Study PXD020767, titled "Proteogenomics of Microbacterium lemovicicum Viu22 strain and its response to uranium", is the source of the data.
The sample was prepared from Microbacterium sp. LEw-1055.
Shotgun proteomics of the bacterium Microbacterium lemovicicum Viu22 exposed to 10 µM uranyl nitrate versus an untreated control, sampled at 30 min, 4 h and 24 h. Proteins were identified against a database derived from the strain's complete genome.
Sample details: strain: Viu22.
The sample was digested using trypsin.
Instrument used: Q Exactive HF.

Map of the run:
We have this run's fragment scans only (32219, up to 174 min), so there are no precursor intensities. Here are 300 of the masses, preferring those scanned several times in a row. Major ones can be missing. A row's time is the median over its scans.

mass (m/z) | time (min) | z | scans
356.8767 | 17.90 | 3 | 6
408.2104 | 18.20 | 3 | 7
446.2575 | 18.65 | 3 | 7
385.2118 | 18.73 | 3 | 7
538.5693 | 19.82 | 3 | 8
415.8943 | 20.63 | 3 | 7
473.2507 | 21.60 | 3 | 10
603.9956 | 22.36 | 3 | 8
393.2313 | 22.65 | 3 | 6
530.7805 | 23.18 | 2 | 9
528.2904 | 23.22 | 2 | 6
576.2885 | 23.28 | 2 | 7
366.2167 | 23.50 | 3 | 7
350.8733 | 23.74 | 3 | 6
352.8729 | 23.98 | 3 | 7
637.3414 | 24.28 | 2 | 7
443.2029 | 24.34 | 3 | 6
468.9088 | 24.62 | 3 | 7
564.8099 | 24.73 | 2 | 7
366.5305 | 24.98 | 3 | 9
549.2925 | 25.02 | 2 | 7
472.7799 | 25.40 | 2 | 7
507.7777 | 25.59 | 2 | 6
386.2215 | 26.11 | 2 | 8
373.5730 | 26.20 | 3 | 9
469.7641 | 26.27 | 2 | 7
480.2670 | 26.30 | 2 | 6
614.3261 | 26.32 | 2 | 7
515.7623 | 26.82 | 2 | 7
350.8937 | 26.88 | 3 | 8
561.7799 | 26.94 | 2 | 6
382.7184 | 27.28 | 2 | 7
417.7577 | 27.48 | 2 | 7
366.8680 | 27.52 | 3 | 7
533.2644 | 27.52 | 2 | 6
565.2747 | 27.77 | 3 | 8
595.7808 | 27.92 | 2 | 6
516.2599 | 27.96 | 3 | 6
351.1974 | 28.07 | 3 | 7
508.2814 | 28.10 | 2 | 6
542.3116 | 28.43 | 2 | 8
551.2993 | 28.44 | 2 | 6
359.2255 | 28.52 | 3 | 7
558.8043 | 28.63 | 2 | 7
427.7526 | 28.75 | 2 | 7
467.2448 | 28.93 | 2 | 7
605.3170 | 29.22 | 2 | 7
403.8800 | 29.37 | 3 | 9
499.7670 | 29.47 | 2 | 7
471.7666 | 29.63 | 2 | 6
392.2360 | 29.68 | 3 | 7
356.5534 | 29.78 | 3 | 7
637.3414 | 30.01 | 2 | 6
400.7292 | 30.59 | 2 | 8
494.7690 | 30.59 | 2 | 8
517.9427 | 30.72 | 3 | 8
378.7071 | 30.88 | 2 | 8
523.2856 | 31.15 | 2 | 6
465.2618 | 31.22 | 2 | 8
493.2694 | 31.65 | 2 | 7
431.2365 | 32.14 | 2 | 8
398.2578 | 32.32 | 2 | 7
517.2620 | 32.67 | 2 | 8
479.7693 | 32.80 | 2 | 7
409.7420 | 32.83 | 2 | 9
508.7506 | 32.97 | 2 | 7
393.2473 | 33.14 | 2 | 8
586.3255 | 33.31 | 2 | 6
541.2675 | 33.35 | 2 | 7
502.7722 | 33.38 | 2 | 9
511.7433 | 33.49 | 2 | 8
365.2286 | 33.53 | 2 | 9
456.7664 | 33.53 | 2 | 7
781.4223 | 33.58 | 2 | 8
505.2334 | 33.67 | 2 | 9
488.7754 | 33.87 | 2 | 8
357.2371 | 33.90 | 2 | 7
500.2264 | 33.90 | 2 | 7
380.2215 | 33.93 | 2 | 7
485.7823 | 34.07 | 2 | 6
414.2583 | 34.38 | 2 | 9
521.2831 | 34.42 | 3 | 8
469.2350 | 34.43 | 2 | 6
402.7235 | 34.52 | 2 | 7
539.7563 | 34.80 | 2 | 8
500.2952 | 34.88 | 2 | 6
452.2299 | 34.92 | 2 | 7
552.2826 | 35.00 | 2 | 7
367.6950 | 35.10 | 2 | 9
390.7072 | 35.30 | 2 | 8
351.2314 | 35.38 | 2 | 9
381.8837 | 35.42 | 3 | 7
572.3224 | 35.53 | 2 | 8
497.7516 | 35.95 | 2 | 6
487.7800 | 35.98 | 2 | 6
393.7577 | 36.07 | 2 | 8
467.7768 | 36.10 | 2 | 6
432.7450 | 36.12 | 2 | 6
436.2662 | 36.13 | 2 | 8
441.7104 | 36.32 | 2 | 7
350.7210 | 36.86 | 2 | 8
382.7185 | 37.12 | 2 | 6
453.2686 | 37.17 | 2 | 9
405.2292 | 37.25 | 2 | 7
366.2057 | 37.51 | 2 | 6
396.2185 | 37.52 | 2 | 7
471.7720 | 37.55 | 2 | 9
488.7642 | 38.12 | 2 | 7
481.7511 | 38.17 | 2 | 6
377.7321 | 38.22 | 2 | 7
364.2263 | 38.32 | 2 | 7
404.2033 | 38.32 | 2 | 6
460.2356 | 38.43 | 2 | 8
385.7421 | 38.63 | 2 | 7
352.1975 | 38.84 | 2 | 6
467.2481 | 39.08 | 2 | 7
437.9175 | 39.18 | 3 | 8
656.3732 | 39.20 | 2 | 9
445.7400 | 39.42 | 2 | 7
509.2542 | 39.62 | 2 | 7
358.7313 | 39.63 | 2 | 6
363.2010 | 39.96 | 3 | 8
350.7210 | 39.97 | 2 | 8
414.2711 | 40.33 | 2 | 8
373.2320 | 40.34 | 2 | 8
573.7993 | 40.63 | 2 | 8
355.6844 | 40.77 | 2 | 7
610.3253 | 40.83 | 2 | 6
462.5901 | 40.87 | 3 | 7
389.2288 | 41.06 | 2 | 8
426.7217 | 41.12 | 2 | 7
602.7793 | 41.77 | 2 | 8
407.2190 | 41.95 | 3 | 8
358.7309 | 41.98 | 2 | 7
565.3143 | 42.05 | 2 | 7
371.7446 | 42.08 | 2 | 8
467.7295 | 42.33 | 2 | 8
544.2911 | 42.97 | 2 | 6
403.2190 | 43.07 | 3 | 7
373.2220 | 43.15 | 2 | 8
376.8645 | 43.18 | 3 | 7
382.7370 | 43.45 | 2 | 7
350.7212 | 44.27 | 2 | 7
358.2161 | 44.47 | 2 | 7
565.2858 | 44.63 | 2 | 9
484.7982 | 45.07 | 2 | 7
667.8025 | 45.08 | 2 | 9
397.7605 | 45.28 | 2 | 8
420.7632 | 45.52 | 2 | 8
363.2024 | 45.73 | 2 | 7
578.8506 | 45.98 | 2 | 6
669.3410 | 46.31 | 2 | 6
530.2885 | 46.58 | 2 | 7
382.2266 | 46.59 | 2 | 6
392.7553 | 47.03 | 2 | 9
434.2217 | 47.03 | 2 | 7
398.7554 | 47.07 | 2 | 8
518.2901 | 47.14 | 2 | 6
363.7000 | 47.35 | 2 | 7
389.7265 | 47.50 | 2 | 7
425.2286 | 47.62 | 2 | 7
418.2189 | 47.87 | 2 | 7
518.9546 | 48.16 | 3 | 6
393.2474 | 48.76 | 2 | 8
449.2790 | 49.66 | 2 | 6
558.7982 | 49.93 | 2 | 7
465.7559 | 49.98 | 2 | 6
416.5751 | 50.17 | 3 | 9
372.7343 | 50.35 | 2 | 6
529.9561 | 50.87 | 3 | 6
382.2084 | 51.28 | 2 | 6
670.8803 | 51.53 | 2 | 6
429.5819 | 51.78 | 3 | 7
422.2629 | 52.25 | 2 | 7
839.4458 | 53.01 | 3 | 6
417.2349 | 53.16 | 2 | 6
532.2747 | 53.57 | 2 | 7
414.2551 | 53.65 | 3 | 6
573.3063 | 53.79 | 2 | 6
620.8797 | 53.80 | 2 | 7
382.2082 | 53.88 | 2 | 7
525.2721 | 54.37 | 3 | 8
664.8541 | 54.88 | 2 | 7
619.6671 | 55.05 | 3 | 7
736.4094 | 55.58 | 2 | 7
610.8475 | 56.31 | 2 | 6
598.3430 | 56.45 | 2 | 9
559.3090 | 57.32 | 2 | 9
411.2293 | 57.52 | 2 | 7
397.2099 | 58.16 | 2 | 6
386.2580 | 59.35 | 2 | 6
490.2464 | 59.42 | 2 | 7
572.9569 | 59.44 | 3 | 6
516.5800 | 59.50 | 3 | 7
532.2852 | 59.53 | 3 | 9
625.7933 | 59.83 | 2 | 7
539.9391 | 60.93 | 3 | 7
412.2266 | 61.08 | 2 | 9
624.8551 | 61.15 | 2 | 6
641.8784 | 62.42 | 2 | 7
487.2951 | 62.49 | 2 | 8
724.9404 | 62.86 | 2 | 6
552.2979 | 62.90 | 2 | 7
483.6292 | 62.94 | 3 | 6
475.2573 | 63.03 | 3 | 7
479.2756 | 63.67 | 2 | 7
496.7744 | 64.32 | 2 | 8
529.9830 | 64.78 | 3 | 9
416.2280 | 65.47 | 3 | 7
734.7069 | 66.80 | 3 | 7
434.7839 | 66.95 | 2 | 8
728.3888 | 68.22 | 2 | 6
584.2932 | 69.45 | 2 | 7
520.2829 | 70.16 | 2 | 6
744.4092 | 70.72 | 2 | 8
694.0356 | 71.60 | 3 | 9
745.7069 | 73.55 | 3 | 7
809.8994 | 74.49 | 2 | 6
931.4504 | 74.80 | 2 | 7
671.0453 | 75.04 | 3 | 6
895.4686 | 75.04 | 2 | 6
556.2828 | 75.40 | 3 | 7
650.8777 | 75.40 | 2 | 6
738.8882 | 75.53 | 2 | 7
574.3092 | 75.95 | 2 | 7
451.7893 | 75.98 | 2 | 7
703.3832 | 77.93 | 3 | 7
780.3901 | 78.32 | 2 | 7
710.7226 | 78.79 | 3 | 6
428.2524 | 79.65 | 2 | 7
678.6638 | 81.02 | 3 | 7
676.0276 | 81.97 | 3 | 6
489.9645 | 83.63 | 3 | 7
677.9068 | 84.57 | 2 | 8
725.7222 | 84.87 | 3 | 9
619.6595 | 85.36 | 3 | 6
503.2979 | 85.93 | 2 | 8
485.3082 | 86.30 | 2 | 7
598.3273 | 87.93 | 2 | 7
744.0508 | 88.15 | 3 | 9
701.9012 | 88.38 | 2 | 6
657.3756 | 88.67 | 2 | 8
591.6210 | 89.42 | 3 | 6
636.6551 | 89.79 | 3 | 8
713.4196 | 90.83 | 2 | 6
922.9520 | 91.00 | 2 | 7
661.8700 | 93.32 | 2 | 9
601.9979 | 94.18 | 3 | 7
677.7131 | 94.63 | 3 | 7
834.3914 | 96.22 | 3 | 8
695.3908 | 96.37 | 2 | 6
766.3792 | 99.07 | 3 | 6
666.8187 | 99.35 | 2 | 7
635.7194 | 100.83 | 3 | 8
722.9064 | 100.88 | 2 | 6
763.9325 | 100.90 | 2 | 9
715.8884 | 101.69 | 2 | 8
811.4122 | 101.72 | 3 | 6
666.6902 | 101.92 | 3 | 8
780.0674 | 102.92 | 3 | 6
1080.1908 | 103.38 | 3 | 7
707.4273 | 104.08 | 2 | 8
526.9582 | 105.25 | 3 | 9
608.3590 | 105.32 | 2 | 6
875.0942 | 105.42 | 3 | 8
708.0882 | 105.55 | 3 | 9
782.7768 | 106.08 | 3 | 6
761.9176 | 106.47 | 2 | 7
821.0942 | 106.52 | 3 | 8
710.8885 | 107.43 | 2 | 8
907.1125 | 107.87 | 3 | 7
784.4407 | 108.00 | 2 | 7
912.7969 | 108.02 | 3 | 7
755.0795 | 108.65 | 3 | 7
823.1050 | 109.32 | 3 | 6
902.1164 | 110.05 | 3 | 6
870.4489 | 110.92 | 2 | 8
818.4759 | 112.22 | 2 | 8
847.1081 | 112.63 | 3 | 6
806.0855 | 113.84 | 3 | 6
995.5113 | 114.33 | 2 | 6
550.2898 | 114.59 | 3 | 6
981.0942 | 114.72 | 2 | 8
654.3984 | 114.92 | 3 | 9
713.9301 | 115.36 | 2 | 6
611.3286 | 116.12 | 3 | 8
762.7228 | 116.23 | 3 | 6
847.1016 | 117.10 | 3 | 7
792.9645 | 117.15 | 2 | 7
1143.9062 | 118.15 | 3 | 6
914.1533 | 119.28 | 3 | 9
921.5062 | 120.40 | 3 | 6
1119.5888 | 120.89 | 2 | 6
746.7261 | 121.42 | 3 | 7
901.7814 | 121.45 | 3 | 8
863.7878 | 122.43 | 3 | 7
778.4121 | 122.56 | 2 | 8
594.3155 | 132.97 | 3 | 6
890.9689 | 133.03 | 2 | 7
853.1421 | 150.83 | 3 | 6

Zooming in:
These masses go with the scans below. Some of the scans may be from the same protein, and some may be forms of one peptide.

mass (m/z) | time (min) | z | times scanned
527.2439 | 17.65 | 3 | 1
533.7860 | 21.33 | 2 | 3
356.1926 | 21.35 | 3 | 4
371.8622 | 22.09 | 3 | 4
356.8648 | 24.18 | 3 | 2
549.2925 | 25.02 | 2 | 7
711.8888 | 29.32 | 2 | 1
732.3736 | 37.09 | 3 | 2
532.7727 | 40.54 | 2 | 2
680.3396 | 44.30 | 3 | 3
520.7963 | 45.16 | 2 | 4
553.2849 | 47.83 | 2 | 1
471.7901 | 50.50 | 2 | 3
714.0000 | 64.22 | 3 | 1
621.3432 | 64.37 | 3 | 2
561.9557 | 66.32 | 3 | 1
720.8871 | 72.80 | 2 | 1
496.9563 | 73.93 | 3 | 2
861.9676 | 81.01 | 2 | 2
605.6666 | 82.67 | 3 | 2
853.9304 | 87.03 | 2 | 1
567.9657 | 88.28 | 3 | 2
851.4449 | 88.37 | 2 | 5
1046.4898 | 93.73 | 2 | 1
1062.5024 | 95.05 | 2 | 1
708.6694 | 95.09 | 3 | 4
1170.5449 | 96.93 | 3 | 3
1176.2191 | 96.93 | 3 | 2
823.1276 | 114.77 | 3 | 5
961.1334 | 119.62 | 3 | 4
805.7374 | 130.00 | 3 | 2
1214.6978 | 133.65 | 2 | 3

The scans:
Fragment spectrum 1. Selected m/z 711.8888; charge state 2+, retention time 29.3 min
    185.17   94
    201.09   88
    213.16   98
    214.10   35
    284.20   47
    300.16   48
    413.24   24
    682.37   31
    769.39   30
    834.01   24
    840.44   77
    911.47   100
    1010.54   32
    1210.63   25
Identified fragments: 682.37 = y6 | 769.39 = y7 +S | 840.44 = y8 +A | 911.47 = y9 +A | 1010.54 = y10 +V | 1210.63 = y12 +AE | 213.16 = b2 +LV | 284.20 = b3 +A | 413.24 = b4 +E | 185.17 = a2 | 201.09 = AE internal | 300.16 = VAE internal
Putative IDs:
- LVAEVAASPTTHAR	99%

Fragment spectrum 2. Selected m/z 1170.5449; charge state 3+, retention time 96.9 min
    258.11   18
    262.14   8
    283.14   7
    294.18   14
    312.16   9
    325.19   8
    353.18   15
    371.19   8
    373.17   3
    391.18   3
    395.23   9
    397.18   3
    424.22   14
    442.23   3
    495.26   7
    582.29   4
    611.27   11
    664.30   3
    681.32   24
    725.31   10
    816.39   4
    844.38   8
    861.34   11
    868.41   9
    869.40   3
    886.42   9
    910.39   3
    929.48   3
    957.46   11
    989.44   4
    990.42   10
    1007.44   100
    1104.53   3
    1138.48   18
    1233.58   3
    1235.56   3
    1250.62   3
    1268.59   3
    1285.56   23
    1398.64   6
Identified fragments: 262.14 = y2 +DK | 391.18 = y3 +E | 611.27 = y5 +GY | 725.31 = y6 +N | 910.39 = y8 +GQ | 1007.44 = y9 +P | 1138.48 = y10 +M | 1285.56 = y11 +F | 1398.64 = y12 +I | 258.11 = b2 +EQ | 371.19 = b3 +I | 442.23 = b4 +A | 886.42 = b9 | 1268.59 = b13 | 373.17 = y3-H2O | 989.44 = y9-H2O | 990.42 = y9-NH3 | 353.18 = b3-H2O | 424.22 = b4-H2O | 495.26 = b5-H2O | 582.29 = b6-H2O | 868.41 = b9-H2O | 869.40 = b9-NH3 | 1250.62 = b13-H2O | 283.14 = PGQ internal | 294.18 = PPV internal | 312.16 = PVD internal | 395.23 = PPVT internal | 397.18 = PGQN internal
Putative IDs:
- EQIAASANTPVDAPPVTNGDYIFMPGQNGYEDK	90%

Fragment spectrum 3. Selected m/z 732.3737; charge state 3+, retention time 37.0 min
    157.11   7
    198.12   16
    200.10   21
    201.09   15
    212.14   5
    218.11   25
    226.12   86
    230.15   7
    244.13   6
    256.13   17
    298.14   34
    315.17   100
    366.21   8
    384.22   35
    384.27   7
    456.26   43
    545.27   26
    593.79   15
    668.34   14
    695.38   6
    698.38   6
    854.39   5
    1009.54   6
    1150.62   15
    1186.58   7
Identified fragments: 218.11 = y2 +QA | 315.17 = y3 +P | 698.38 = y7 | 1009.54 = y10 +PDV | 545.27 = b5 | 1186.58 = b11 | 593.79 = b11²⁺ | 200.10 = y2-H2O | 201.09 = y2-NH3 | 298.14 = y3-NH3 | 198.12 = PQ-CO internal | 212.14 = TK-H2O internal | 226.12 = PQ internal | 230.15 = TK internal | 256.13 = PGT internal | 384.22 = PGTK internal | 456.26 = DARI internal
Putative IDs:
- RTTADADARIDPDVPGTKPQA	90%

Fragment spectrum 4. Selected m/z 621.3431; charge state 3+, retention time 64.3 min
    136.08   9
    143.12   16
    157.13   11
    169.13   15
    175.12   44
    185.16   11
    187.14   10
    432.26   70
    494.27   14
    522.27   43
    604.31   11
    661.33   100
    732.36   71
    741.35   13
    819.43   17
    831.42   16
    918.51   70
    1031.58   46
Identified fragments: 175.12 = y1 +R | 432.26 = y4 +GTV | 604.31 = y6 +GD | 661.33 = y7 +G | 732.36 = y8 +A | 831.42 = y9 +V | 522.27 = b5 | 819.43 = b8 +PSL | 918.51 = b9 +V | 1031.58 = b10 +I | 157.13 = a2 | 494.27 = a5
Putative IDs:
- ALEAHPSLVIVAGGDGTVR	99%

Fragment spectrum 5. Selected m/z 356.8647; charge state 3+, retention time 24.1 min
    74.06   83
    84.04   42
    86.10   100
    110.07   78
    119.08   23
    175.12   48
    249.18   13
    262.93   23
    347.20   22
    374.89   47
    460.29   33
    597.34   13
Identified fragments: 175.12 = y1 +R | 347.20 = y3 +TA | 460.29 = y4 +L | 597.34 = y5 +H | 74.06 = a1 | 84.04 = imm E-H2O | 86.10 = imm L/I | 110.07 = imm H
Putative IDs:
- TQLEHLTAR	98%

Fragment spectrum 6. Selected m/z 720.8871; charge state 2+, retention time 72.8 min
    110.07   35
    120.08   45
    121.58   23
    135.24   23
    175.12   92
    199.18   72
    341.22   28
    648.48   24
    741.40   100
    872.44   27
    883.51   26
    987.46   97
Identified fragments: 175.12 = y1 +R | 741.40 = y7 | 872.44 = y8 +M | 987.46 = y9 +D | 341.22 = b4 | 199.18 = a2
Putative IDs:
- LLGGIDMPQAGNVR	90%

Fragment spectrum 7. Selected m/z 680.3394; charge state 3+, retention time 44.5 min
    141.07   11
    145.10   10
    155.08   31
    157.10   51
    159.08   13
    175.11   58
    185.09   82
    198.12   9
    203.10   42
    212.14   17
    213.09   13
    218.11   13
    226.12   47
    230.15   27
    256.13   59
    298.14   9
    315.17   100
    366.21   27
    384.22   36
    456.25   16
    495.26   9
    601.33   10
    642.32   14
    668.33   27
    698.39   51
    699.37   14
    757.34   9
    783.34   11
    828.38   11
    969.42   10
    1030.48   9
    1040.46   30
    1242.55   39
Compared with scan 3, this peptide measures about 156.10 Da lighter. Shared peaks include that scan's y2, y3 and y7. Moved by the same mass: that scan's b11 to 1030.48 (b10 here).
Identified fragments: 218.11 = y2 +QA | 315.17 = y3 +P | 601.33 = y6 +GTK | 698.39 = y7 +P | 203.10 = b2 +TT | 1030.48 = b10 | 1242.55 = b12 +PD | 298.14 = y3-NH3 | 185.09 = b2-H2O | 256.13 = b3-H2O | 175.11 = a2 | 141.07 = GT-H2O internal | 155.08 = PG internal | 159.08 = GT internal | 198.12 = PQ-CO internal | 212.14 = TK-H2O internal | 213.09 = DP internal | 226.12 = PQ internal | 230.15 = TK internal | 384.22 = PGTK internal | 456.25 = DARI internal
Putative IDs:
- TTADADARIDPDVPGTKPQA	90%

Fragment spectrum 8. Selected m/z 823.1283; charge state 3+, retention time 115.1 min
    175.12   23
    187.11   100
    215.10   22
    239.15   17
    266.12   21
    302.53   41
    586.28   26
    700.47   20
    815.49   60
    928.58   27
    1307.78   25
Identified fragments: 175.12 = y1 +R | 700.47 = y6 | 815.49 = y7 +D | 928.58 = y8 +I | 1307.78 = y11 +IEH | 215.10 = b2 +DV | 586.28 = b5 +QKD | 187.11 = a2 | 266.12 = HQ internal
Putative IDs:
- DVQKDPVHQIIEHIDLLVVTR	90%

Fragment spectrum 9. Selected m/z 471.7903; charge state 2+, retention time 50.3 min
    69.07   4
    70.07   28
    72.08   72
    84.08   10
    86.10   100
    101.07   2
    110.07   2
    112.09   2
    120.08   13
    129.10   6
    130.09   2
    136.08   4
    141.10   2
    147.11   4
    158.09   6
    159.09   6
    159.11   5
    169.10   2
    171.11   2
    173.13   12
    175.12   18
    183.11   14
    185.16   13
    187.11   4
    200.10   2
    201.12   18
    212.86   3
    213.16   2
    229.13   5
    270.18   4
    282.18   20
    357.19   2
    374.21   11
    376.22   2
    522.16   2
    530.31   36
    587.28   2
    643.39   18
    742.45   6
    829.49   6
Identified fragments: 175.12 = y1 +R | 374.21 = y4 +GAA | 530.31 = y6 +GV | 643.39 = y7 +I | 742.45 = y8 +V | 829.49 = y9 +S | 201.12 = b2 +IS | 158.09 = y1-NH3 | 229.13 = y2-NH3 | 357.19 = y4-NH3 | 183.11 = b2-H2O | 282.18 = b3-H2O | 173.13 = a2 | 159.11 = SV-CO internal | 169.10 = SV-H2O internal | 171.11 = IG internal | 185.16 = VI-CO internal | 187.11 = SV internal | 200.10 = GAA internal | 213.16 = VI internal | 270.18 = VIG internal | 72.08 = imm V | 86.10 = imm L/I | 112.09 = imm R-NH3
Putative IDs:
- ISVIGVGAAR	99%

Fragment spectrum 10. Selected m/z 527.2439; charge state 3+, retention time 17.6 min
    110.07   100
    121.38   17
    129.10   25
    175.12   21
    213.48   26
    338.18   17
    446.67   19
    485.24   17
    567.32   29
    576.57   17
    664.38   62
Identified fragments: 175.12 = y1 +R | 338.18 = y2 +Y | 567.32 = y4 +TK | 664.38 = y5 +P | 110.07 = imm H
Putative IDs:
- MGAHTTSDDPTKYR	90%

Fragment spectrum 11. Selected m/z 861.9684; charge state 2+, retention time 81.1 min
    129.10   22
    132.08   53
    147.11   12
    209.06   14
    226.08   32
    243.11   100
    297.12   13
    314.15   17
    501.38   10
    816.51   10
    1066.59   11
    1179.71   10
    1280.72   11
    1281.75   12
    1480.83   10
Identified fragments: 147.11 = y1 +K | 501.38 = y4 +KLI | 816.51 = y7 +SID | 1179.71 = y10 +LSY | 1280.72 = y11 +T | 1480.83 = y13 +AE | 243.11 = b2 +NQ | 314.15 = b3 +A | 129.10 = y1-H2O | 226.08 = b2-NH3 | 297.12 = b3-NH3
Putative IDs:
- NQAETLSYSIDKLIK	99%

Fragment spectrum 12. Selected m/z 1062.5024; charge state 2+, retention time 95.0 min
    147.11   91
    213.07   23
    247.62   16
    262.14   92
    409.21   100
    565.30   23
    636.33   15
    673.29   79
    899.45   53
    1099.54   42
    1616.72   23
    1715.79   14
Identified fragments: 147.11 = y1 +K | 262.14 = y2 +D | 409.21 = y3 +F | 565.30 = y5 +GV | 636.33 = y6 +A | 673.29 = b6 | 899.45 = b8 +LI | 1099.54 = b10 +AE | 1616.72 = b15 | 1715.79 = b16 +V
Putative IDs:
- TREGNDLIAEMEEAGVFDK	99%

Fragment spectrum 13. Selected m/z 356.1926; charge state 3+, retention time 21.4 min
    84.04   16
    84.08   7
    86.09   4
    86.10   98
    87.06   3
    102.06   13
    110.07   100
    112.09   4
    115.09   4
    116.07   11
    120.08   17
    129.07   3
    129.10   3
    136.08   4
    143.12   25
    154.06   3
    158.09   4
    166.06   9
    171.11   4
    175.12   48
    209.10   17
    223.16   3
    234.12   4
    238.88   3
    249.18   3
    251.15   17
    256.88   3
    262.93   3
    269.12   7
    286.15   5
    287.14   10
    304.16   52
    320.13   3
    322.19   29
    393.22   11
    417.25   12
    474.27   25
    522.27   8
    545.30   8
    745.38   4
Identified fragments: 175.12 = y1 +R | 304.16 = y2 +E | 417.25 = y3 +L | 474.27 = y4 +G | 545.30 = y5 +A | 745.38 = y7 +AE | 322.19 = b3 +ALH | 393.22 = b4 +A | 522.27 = b5 +E | 158.09 = y1-NH3 | 286.15 = y2-H2O | 287.14 = y2-NH3 | 129.07 = AG internal | 143.12 = GL-CO internal | 171.11 = GL internal | 209.10 = HA internal | 223.16 = LH-CO internal | 251.15 = LH internal | 84.04 = imm E-H2O | 86.10 = imm L/I | 102.06 = imm E | 110.07 = imm H | 112.09 = imm R-NH3
Putative IDs:
- ALHAEAGLER	99%

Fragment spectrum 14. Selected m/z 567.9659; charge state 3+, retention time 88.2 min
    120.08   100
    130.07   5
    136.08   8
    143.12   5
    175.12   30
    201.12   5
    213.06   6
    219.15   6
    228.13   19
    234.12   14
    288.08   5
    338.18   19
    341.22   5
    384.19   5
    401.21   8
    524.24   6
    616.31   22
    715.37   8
Identified fragments: 175.12 = y1 +R | 401.21 = y3 +PE | 616.31 = y5 +TN | 715.37 = y6 +V | 228.13 = b2 +VQ | 341.22 = b3 +L | 384.19 = y3-NH3 | 201.12 = VT internal | 288.08 = GDD internal | 120.08 = imm F
Putative IDs:
- VQLVGDDLFVTNPER	90%

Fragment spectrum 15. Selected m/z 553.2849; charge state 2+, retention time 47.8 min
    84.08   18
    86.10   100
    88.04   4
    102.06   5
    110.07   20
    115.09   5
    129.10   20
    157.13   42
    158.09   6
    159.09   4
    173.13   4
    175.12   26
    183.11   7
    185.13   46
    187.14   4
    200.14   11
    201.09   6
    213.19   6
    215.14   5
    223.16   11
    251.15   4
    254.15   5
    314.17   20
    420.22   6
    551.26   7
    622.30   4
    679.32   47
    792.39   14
Identified fragments: 175.12 = y1 +R | 420.22 = y4 +ASS | 551.26 = y5 +M | 622.30 = y6 +A | 679.32 = y7 +G | 185.13 = b2 +LA | 314.17 = b3 +E | 158.09 = y1-NH3 | 157.13 = a2 | 201.09 = AE internal | 86.10 = imm L/I | 102.06 = imm E
Putative IDs:
- LAELGAMASSR	99%

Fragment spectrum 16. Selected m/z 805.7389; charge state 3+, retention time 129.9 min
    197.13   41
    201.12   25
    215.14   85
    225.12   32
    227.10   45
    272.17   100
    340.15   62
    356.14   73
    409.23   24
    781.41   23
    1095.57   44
Identified fragments: 272.17 = y2 +PR | 409.23 = y3 +H | 781.41 = y6 +SVW | 1095.57 = y10 | 225.12 = b2-H2O | 340.15 = b3-H2O | 215.14 = a2 | 201.12 = LS internal | 227.10 = PE internal | 356.14 = PEE internal
Putative IDs:
- ELDLFSFPEEIGSGLSVWHPR	60%
- another sequence or form	40%

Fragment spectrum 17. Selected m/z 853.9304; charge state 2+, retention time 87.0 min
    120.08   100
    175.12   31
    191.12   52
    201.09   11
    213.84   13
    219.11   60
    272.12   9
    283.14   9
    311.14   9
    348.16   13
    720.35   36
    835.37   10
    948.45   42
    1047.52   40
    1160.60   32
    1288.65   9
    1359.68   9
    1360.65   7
Identified fragments: 175.12 = y1 +R | 720.35 = y6 | 835.37 = y7 +D | 948.45 = y8 +I | 1047.52 = y9 +V | 1160.60 = y10 +L | 1288.65 = y12 +GA | 1359.68 = y13 +A | 219.11 = b2 +FA | 348.16 = b3 +E | 191.12 = a2 | 201.09 = AE internal | 272.12 = AEA internal | 120.08 = imm F
Putative IDs:
- FAEAGALVIDNSSAWR	99%

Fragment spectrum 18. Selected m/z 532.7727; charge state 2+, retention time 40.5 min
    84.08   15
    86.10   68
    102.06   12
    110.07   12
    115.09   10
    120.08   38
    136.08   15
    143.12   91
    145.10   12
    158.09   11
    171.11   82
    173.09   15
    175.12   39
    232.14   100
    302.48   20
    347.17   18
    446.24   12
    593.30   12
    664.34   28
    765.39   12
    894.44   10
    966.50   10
Identified fragments: 175.12 = y1 +R | 232.14 = y2 +G | 347.17 = y3 +D | 446.24 = y4 +V | 593.30 = y5 +F | 664.34 = y6 +A | 765.39 = y7 +T | 894.44 = y8 +E | 171.11 = b2 +VA | 158.09 = y1-NH3 | 143.12 = a2 | 145.10 = TA-CO internal | 173.09 = TA internal | 102.06 = imm E | 120.08 = imm F
Putative IDs:
- VAETAFVDGR	99%

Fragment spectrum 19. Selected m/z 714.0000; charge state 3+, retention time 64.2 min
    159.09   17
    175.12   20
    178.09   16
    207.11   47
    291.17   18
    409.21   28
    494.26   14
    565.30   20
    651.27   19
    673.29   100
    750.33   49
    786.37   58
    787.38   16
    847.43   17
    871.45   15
Compared with scan 12, the neutral mass is about 15.99 Da heavier. Shared peaks include scan 12's b6, y3 and y5.
Identified fragments: 409.21 = y3 +FDK | 565.30 = y5 +GV | 673.29 = b6 | 786.37 = b7 +L
Putative IDs:
- TREGNDLIAEM(ox)EEAGVFDK	60%
- another sequence or form	40%

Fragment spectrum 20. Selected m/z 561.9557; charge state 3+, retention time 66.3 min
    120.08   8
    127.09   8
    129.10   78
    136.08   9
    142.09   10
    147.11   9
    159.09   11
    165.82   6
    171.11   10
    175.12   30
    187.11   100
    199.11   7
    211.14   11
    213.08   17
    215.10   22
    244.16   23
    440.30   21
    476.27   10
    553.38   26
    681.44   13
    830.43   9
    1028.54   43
Identified fragments: 175.12 = y1 +R | 476.27 = y4 +MVA | 830.43 = y7 +PAW | 1028.54 = y9 +PT | 215.10 = b2 +DV | 187.11 = a2 | 171.11 = VA internal | 199.11 = PT internal | 159.09 = imm W
Putative IDs:
- DVDPTKPTPAWMVAR	90%

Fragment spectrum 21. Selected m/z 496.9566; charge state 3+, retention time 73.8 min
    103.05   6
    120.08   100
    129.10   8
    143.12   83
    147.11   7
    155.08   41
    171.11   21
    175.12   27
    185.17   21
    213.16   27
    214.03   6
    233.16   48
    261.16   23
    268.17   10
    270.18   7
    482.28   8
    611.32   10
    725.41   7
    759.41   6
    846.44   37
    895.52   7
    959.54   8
Identified fragments: 147.11 = y1 +K | 759.41 = y6 | 846.44 = y7 +S | 171.11 = b2 +GL | 270.18 = b3 +V | 129.10 = y1-H2O | 143.12 = a2 | 185.17 = LV-CO internal | 213.16 = LV internal | 233.16 = LF-CO internal | 261.16 = LF internal | 120.08 = imm F
Putative IDs:
- GLVLFISNDNLRK	75%
- GLVLFLSNDNLRK	20%

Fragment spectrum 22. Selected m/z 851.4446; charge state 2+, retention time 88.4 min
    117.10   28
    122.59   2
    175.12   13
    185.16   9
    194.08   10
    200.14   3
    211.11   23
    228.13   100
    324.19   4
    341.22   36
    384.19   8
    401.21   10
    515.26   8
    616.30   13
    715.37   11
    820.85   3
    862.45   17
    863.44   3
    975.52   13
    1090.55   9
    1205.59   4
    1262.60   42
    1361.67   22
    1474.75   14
The same neutral mass as scan 14, at another charge and at about the same time. Shared peaks include scan 14's b2, b3, y1, y3, y5 and y6.
Identified fragments: 175.12 = y1 +R | 401.21 = y3 +PE | 515.26 = y4 +N | 616.30 = y5 +T | 715.37 = y6 +V | 862.45 = y7 +F | 975.52 = y8 +L | 1090.55 = y9 +D | 1205.59 = y10 +D | 1262.60 = y11 +G | 1361.67 = y12 +V | 1474.75 = y13 +L | 228.13 = b2 +VQ | 341.22 = b3 +L | 384.19 = y3-NH3 | 211.11 = b2-NH3 | 324.19 = b3-NH3 | 200.14 = a2
Putative IDs:
- VQLVGDDLFVTNPER	99%

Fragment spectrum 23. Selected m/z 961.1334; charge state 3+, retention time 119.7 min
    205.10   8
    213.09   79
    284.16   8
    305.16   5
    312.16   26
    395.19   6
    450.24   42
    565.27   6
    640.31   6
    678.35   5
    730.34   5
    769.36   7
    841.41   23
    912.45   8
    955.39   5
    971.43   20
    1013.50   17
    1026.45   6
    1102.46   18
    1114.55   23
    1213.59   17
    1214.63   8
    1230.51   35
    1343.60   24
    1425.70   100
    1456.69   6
Identified fragments: 450.24 = y3 +QFR | 565.27 = y4 +D | 678.35 = y5 +L | 841.41 = y6 +Y | 912.45 = y7 +A | 1013.50 = y8 +T | 1114.55 = y9 +T | 1425.70 = y12 +PDV | 205.10 = b2 +GF | 640.31 = b6 | 769.36 = b7 +E | 971.43 = b9 +SD | 1102.46 = b10 +M | 1230.51 = b11 +Q | 1343.60 = b12 +L | 1456.69 = b13 +I | 305.16 = y2-NH3 | 312.16 = b6-NH3²⁺ | 213.09 = PD internal
Putative IDs:
- GFANIHESDMQLIPDVTTAYLDQFR	99%

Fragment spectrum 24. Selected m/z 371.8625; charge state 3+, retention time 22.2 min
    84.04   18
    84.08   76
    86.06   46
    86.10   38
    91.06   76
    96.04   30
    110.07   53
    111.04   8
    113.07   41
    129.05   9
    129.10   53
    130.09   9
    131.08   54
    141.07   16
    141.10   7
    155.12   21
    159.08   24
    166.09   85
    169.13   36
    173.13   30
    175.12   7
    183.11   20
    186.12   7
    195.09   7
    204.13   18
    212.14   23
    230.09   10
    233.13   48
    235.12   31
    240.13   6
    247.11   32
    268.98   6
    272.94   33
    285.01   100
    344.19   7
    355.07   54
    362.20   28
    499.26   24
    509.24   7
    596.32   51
Identified fragments: 204.13 = y2 +GK | 362.20 = y4 +GT | 499.26 = y5 +H | 596.32 = y6 +P | 159.08 = b2 +GT | 129.10 = y1-H2O | 130.09 = y1-NH3 | 186.12 = y2-H2O | 344.19 = y4-H2O | 141.07 = b2-H2O | 240.13 = b3-H2O | 131.08 = a2 | 84.08 = imm K-NH3 | 86.10 = imm L/I | 110.07 = imm H
Putative IDs:
- GTVM(ox)LPHGTGK	99%

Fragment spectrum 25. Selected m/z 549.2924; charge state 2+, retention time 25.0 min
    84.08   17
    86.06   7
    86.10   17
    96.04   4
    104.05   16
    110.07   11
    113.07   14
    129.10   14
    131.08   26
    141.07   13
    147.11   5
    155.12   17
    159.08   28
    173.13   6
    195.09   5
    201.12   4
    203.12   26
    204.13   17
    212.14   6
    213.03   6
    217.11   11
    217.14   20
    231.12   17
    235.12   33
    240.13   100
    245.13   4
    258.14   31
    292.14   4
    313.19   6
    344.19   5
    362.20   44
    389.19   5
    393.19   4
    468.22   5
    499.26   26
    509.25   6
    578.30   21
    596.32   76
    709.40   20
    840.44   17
Against scan 24, this peptide measures about 16.00 Da lighter. Recurring here: scan 24's b2, y2, y4, y5 and y6.
Identified fragments: 147.11 = y1 +K | 204.13 = y2 +G | 362.20 = y4 +GT | 499.26 = y5 +H | 596.32 = y6 +P | 709.40 = y7 +L | 840.44 = y8 +M | 159.08 = b2 +GT | 258.14 = b3 +V | 389.19 = b4 +M | 129.10 = y1-H2O | 344.19 = y4-H2O | 578.30 = y6-H2O | 141.07 = b2-H2O | 240.13 = b3-H2O | 131.08 = a2 | 173.13 = TV-CO internal | 195.09 = HG internal | 201.12 = TV internal | 203.12 = VM-CO internal | 217.14 = ML-CO internal | 231.12 = VM internal | 235.12 = PH internal | 245.13 = ML internal | 292.14 = PHG internal | 393.19 = PHGT internal | 84.08 = imm K-NH3 | 86.10 = imm L/I | 104.05 = imm M | 110.07 = imm H
Putative IDs:
- GTVMLPHGTGK	99%

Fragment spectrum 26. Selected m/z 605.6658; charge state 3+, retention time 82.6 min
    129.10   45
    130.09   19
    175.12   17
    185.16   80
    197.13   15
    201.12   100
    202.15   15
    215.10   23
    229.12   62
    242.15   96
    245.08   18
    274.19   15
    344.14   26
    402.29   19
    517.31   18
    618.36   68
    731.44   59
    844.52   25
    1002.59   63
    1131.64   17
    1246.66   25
Identified fragments: 402.29 = y3 +RVK | 517.31 = y4 +D | 618.36 = y5 +T | 731.44 = y6 +L | 844.52 = y7 +L | 1002.59 = y9 +GT | 1131.64 = y10 +E | 1246.66 = y11 +D | 242.15 = b3 +GAL | 129.10 = y1-H2O | 130.09 = y1-NH3 | 201.12 = DL-CO internal | 215.10 = VD internal | 229.12 = DL internal | 245.08 = DE internal | 344.14 = DLD internal
Putative IDs:
- GALVDLDEGTLLTDRVK	99%

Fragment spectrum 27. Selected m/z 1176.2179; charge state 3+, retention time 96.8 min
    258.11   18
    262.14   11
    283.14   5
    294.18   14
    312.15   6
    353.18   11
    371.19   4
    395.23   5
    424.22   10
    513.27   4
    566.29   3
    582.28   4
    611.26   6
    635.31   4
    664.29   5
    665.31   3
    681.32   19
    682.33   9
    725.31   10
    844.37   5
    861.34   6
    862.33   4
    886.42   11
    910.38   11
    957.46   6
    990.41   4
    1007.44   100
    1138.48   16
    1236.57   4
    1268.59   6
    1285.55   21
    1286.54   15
Identified fragments: 262.14 = y2 +DK | 611.26 = y5 +GYE | 725.31 = y6 +N | 910.38 = y8 +GQ | 1007.44 = y9 +P | 1138.48 = y10 +M | 1285.55 = y11 +F | 258.11 = b2 +EQ | 371.19 = b3 +I | 513.27 = b5 +AA | 886.42 = b9 | 1268.59 = b13 | 990.41 = y9-NH3 | 353.18 = b3-H2O | 424.22 = b4-H2O | 582.28 = b6-H2O | 283.14 = PGQ internal | 312.15 = PVD internal
Putative IDs:
- EQIAASANTPVDAP(ox)PVTNGDYIFMPGQNGYEDK isolated at M+1	40%
- EQIAASANTPVDAPP(ox)VTNGDYIFMPGQNGYEDK isolated at M+1	40%
- EQIAASANTP(ox)VDAPPVTNGDYIFMPGQNGYEDK isolated at M+1	10%

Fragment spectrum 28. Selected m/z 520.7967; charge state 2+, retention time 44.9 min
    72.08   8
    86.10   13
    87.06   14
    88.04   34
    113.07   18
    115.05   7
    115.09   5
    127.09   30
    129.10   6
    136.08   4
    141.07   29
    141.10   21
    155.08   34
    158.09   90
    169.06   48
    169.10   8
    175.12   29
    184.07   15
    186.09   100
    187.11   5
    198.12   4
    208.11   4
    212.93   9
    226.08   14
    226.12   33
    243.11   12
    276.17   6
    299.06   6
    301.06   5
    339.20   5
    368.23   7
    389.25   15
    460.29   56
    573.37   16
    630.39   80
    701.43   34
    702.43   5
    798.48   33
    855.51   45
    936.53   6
Identified fragments: 175.12 = y1 +R | 276.17 = y2 +T | 389.25 = y3 +L | 460.29 = y4 +A | 573.37 = y5 +I | 630.39 = y6 +G | 701.43 = y7 +A | 798.48 = y8 +P | 855.51 = y9 +G | 186.09 = b2 +NA | 243.11 = b3 +G | 169.06 = b2-NH3 | 226.08 = b3-NH3 | 87.06 = a1 | 158.09 = a2 | 127.09 = GP-CO internal | 141.10 = PA-CO internal | 155.08 = GP internal | 169.10 = PA internal | 226.12 = AGP internal | 339.20 = PAGI internal | 86.10 = imm L/I
Putative IDs:
- NAGPAGIALTR	99%

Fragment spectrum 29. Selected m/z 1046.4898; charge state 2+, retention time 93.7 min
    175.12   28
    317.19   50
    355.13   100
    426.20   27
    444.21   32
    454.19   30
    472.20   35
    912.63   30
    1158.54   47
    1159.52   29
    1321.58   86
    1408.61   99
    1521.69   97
Identified fragments: 175.12 = y1 +R | 317.19 = y3 +AA | 1158.54 = y10 | 1321.58 = y11 +Y | 1408.61 = y12 +S | 1521.69 = y13 +L | 472.20 = b5 | 355.13 = b4-H2O | 454.19 = b5-H2O | 444.21 = a5
Putative IDs:
- EGADVVLSYLPEEEEDAAR	90%

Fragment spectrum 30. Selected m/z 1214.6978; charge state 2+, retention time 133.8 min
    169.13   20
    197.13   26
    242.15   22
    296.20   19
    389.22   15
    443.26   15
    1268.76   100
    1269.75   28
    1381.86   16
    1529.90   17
Identified fragments: 1268.76 = y13 | 1381.86 = y14 +L | 242.15 = b3 +GAL | 389.22 = b4 +F | 169.13 = PV-CO internal | 197.13 = PV internal | 296.20 = PVV internal | 443.26 = PVVF internal
Putative IDs:
- GALFDTPVVFLPQSAILGTGVVVK	60%
- another sequence or form	40%

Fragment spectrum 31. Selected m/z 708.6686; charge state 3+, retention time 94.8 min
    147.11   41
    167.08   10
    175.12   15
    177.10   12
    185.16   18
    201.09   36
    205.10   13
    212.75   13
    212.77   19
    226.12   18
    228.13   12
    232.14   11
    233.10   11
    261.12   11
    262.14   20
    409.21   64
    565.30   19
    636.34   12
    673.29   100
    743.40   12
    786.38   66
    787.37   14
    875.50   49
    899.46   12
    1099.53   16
Same neutral mass as scan 12, at another charge and at about the same time. The peaks in common include scan 12's b6, b8, b10, y1, y2, y3, y5 and y6.
Identified fragments: 147.11 = y1 +K | 262.14 = y2 +D | 409.21 = y3 +F | 565.30 = y5 +GV | 636.34 = y6 +A | 673.29 = b6 | 786.38 = b7 +L | 899.46 = b8 +I | 1099.53 = b10 +AE | 201.09 = AE internal | 228.13 = AGV internal
Putative IDs:
- TREGNDLIAEMEEAGVFDK	99%

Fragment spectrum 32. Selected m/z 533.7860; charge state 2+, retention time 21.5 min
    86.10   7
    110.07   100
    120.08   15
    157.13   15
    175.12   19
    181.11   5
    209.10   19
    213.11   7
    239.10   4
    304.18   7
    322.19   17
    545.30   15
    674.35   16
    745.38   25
The same neutral mass as scan 13, at another charge and at about the same time. Recurring here: scan 13's b3, y1, y5 and y7.
Identified fragments: 175.12 = y1 +R | 545.30 = y5 | 674.35 = y6 +E | 745.38 = y7 +A | 322.19 = b3 +ALH | 304.18 = b3-H2O | 157.13 = a2 | 181.11 = HA-CO internal | 209.10 = HA internal | 86.10 = imm L/I | 110.07 = imm H
Putative IDs:
- ALHAEAGLER	90%

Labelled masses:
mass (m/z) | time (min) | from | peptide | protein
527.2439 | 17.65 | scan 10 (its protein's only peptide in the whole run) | MGAHTTSDDPTKYR | 2-oxoisovalerate dehydrogenase subunit alpha (A0A4Y3QQK7) (rests on one peptide)
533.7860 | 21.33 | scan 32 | ALHAEAGLER | Aspartate-semialdehyde dehydrogenase (A0ACD4B3T0)
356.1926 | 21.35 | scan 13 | ALHAEAGLER | Aspartate-semialdehyde dehydrogenase (A0ACD4B3T0)
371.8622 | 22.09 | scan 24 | GTVM(ox)LPHGTGK | -
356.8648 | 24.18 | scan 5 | TQLEHLTAR | -
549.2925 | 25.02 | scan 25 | GTVMLPHGTGK | -
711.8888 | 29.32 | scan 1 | LVAEVAASPTTHAR | -
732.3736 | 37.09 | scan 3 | RTTADADARIDPDVPGTKPQA | -
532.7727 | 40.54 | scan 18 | VAETAFVDGR | -
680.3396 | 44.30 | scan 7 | TTADADARIDPDVPGTKPQA | -
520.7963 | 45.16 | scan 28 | NAGPAGIALTR | -
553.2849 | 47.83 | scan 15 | LAELGAMASSR | -
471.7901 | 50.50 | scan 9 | ISVIGVGAAR | -
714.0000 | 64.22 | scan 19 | TREGNDLIAEM(ox)EEAGVFDK (uncertain) | -
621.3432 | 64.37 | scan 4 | ALEAHPSLVIVAGGDGTVR | -
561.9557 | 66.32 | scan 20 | DVDPTKPTPAWMVAR | -
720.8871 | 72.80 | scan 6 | LLGGIDMPQAGNVR | -
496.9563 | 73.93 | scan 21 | GLVLFISNDNLRK (I or L uncertain) | Aspartate-semialdehyde dehydrogenase (A0ACD4B3T0)
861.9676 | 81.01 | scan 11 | NQAETLSYSIDKLIK | -
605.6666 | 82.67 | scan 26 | GALVDLDEGTLLTDRVK | -
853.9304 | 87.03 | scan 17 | FAEAGALVIDNSSAWR | a variant or close relative of Aspartate-semialdehyde dehydrogenase (A0ACD4B3T0)
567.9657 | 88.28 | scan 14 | VQLVGDDLFVTNPER | -
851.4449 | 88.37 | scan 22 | VQLVGDDLFVTNPER | -
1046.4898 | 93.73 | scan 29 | EGADVVLSYLPEEEEDAAR | -
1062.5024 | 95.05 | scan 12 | TREGNDLIAEMEEAGVFDK | -
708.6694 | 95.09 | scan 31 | TREGNDLIAEMEEAGVFDK | -
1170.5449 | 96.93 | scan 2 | EQIAASANTPVDAPPVTNGDYIFMPGQNGYEDK | -
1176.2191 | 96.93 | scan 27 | EQIAASANTPVDAP(ox)PVTNGDYIFMPGQNGYEDK isolated at M+1 (site uncertain) | -
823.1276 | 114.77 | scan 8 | DVQKDPVHQIIEHIDLLVVTR | -
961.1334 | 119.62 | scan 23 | GFANIHESDMQLIPDVTTAYLDQFR | -
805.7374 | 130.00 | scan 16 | ELDLFSFPEEIGSGLSVWHPR (uncertain) | -
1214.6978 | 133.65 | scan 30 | GALFDTPVVFLPQSAILGTGVVVK (uncertain) | -

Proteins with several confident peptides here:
- Scans 13, 17, 21 and 32: 3 peptides of Aspartate-semialdehyde dehydrogenase (NMQ05_13960, A0ACD4B3T0, Microbacterium maritypicum) or of its close relatives.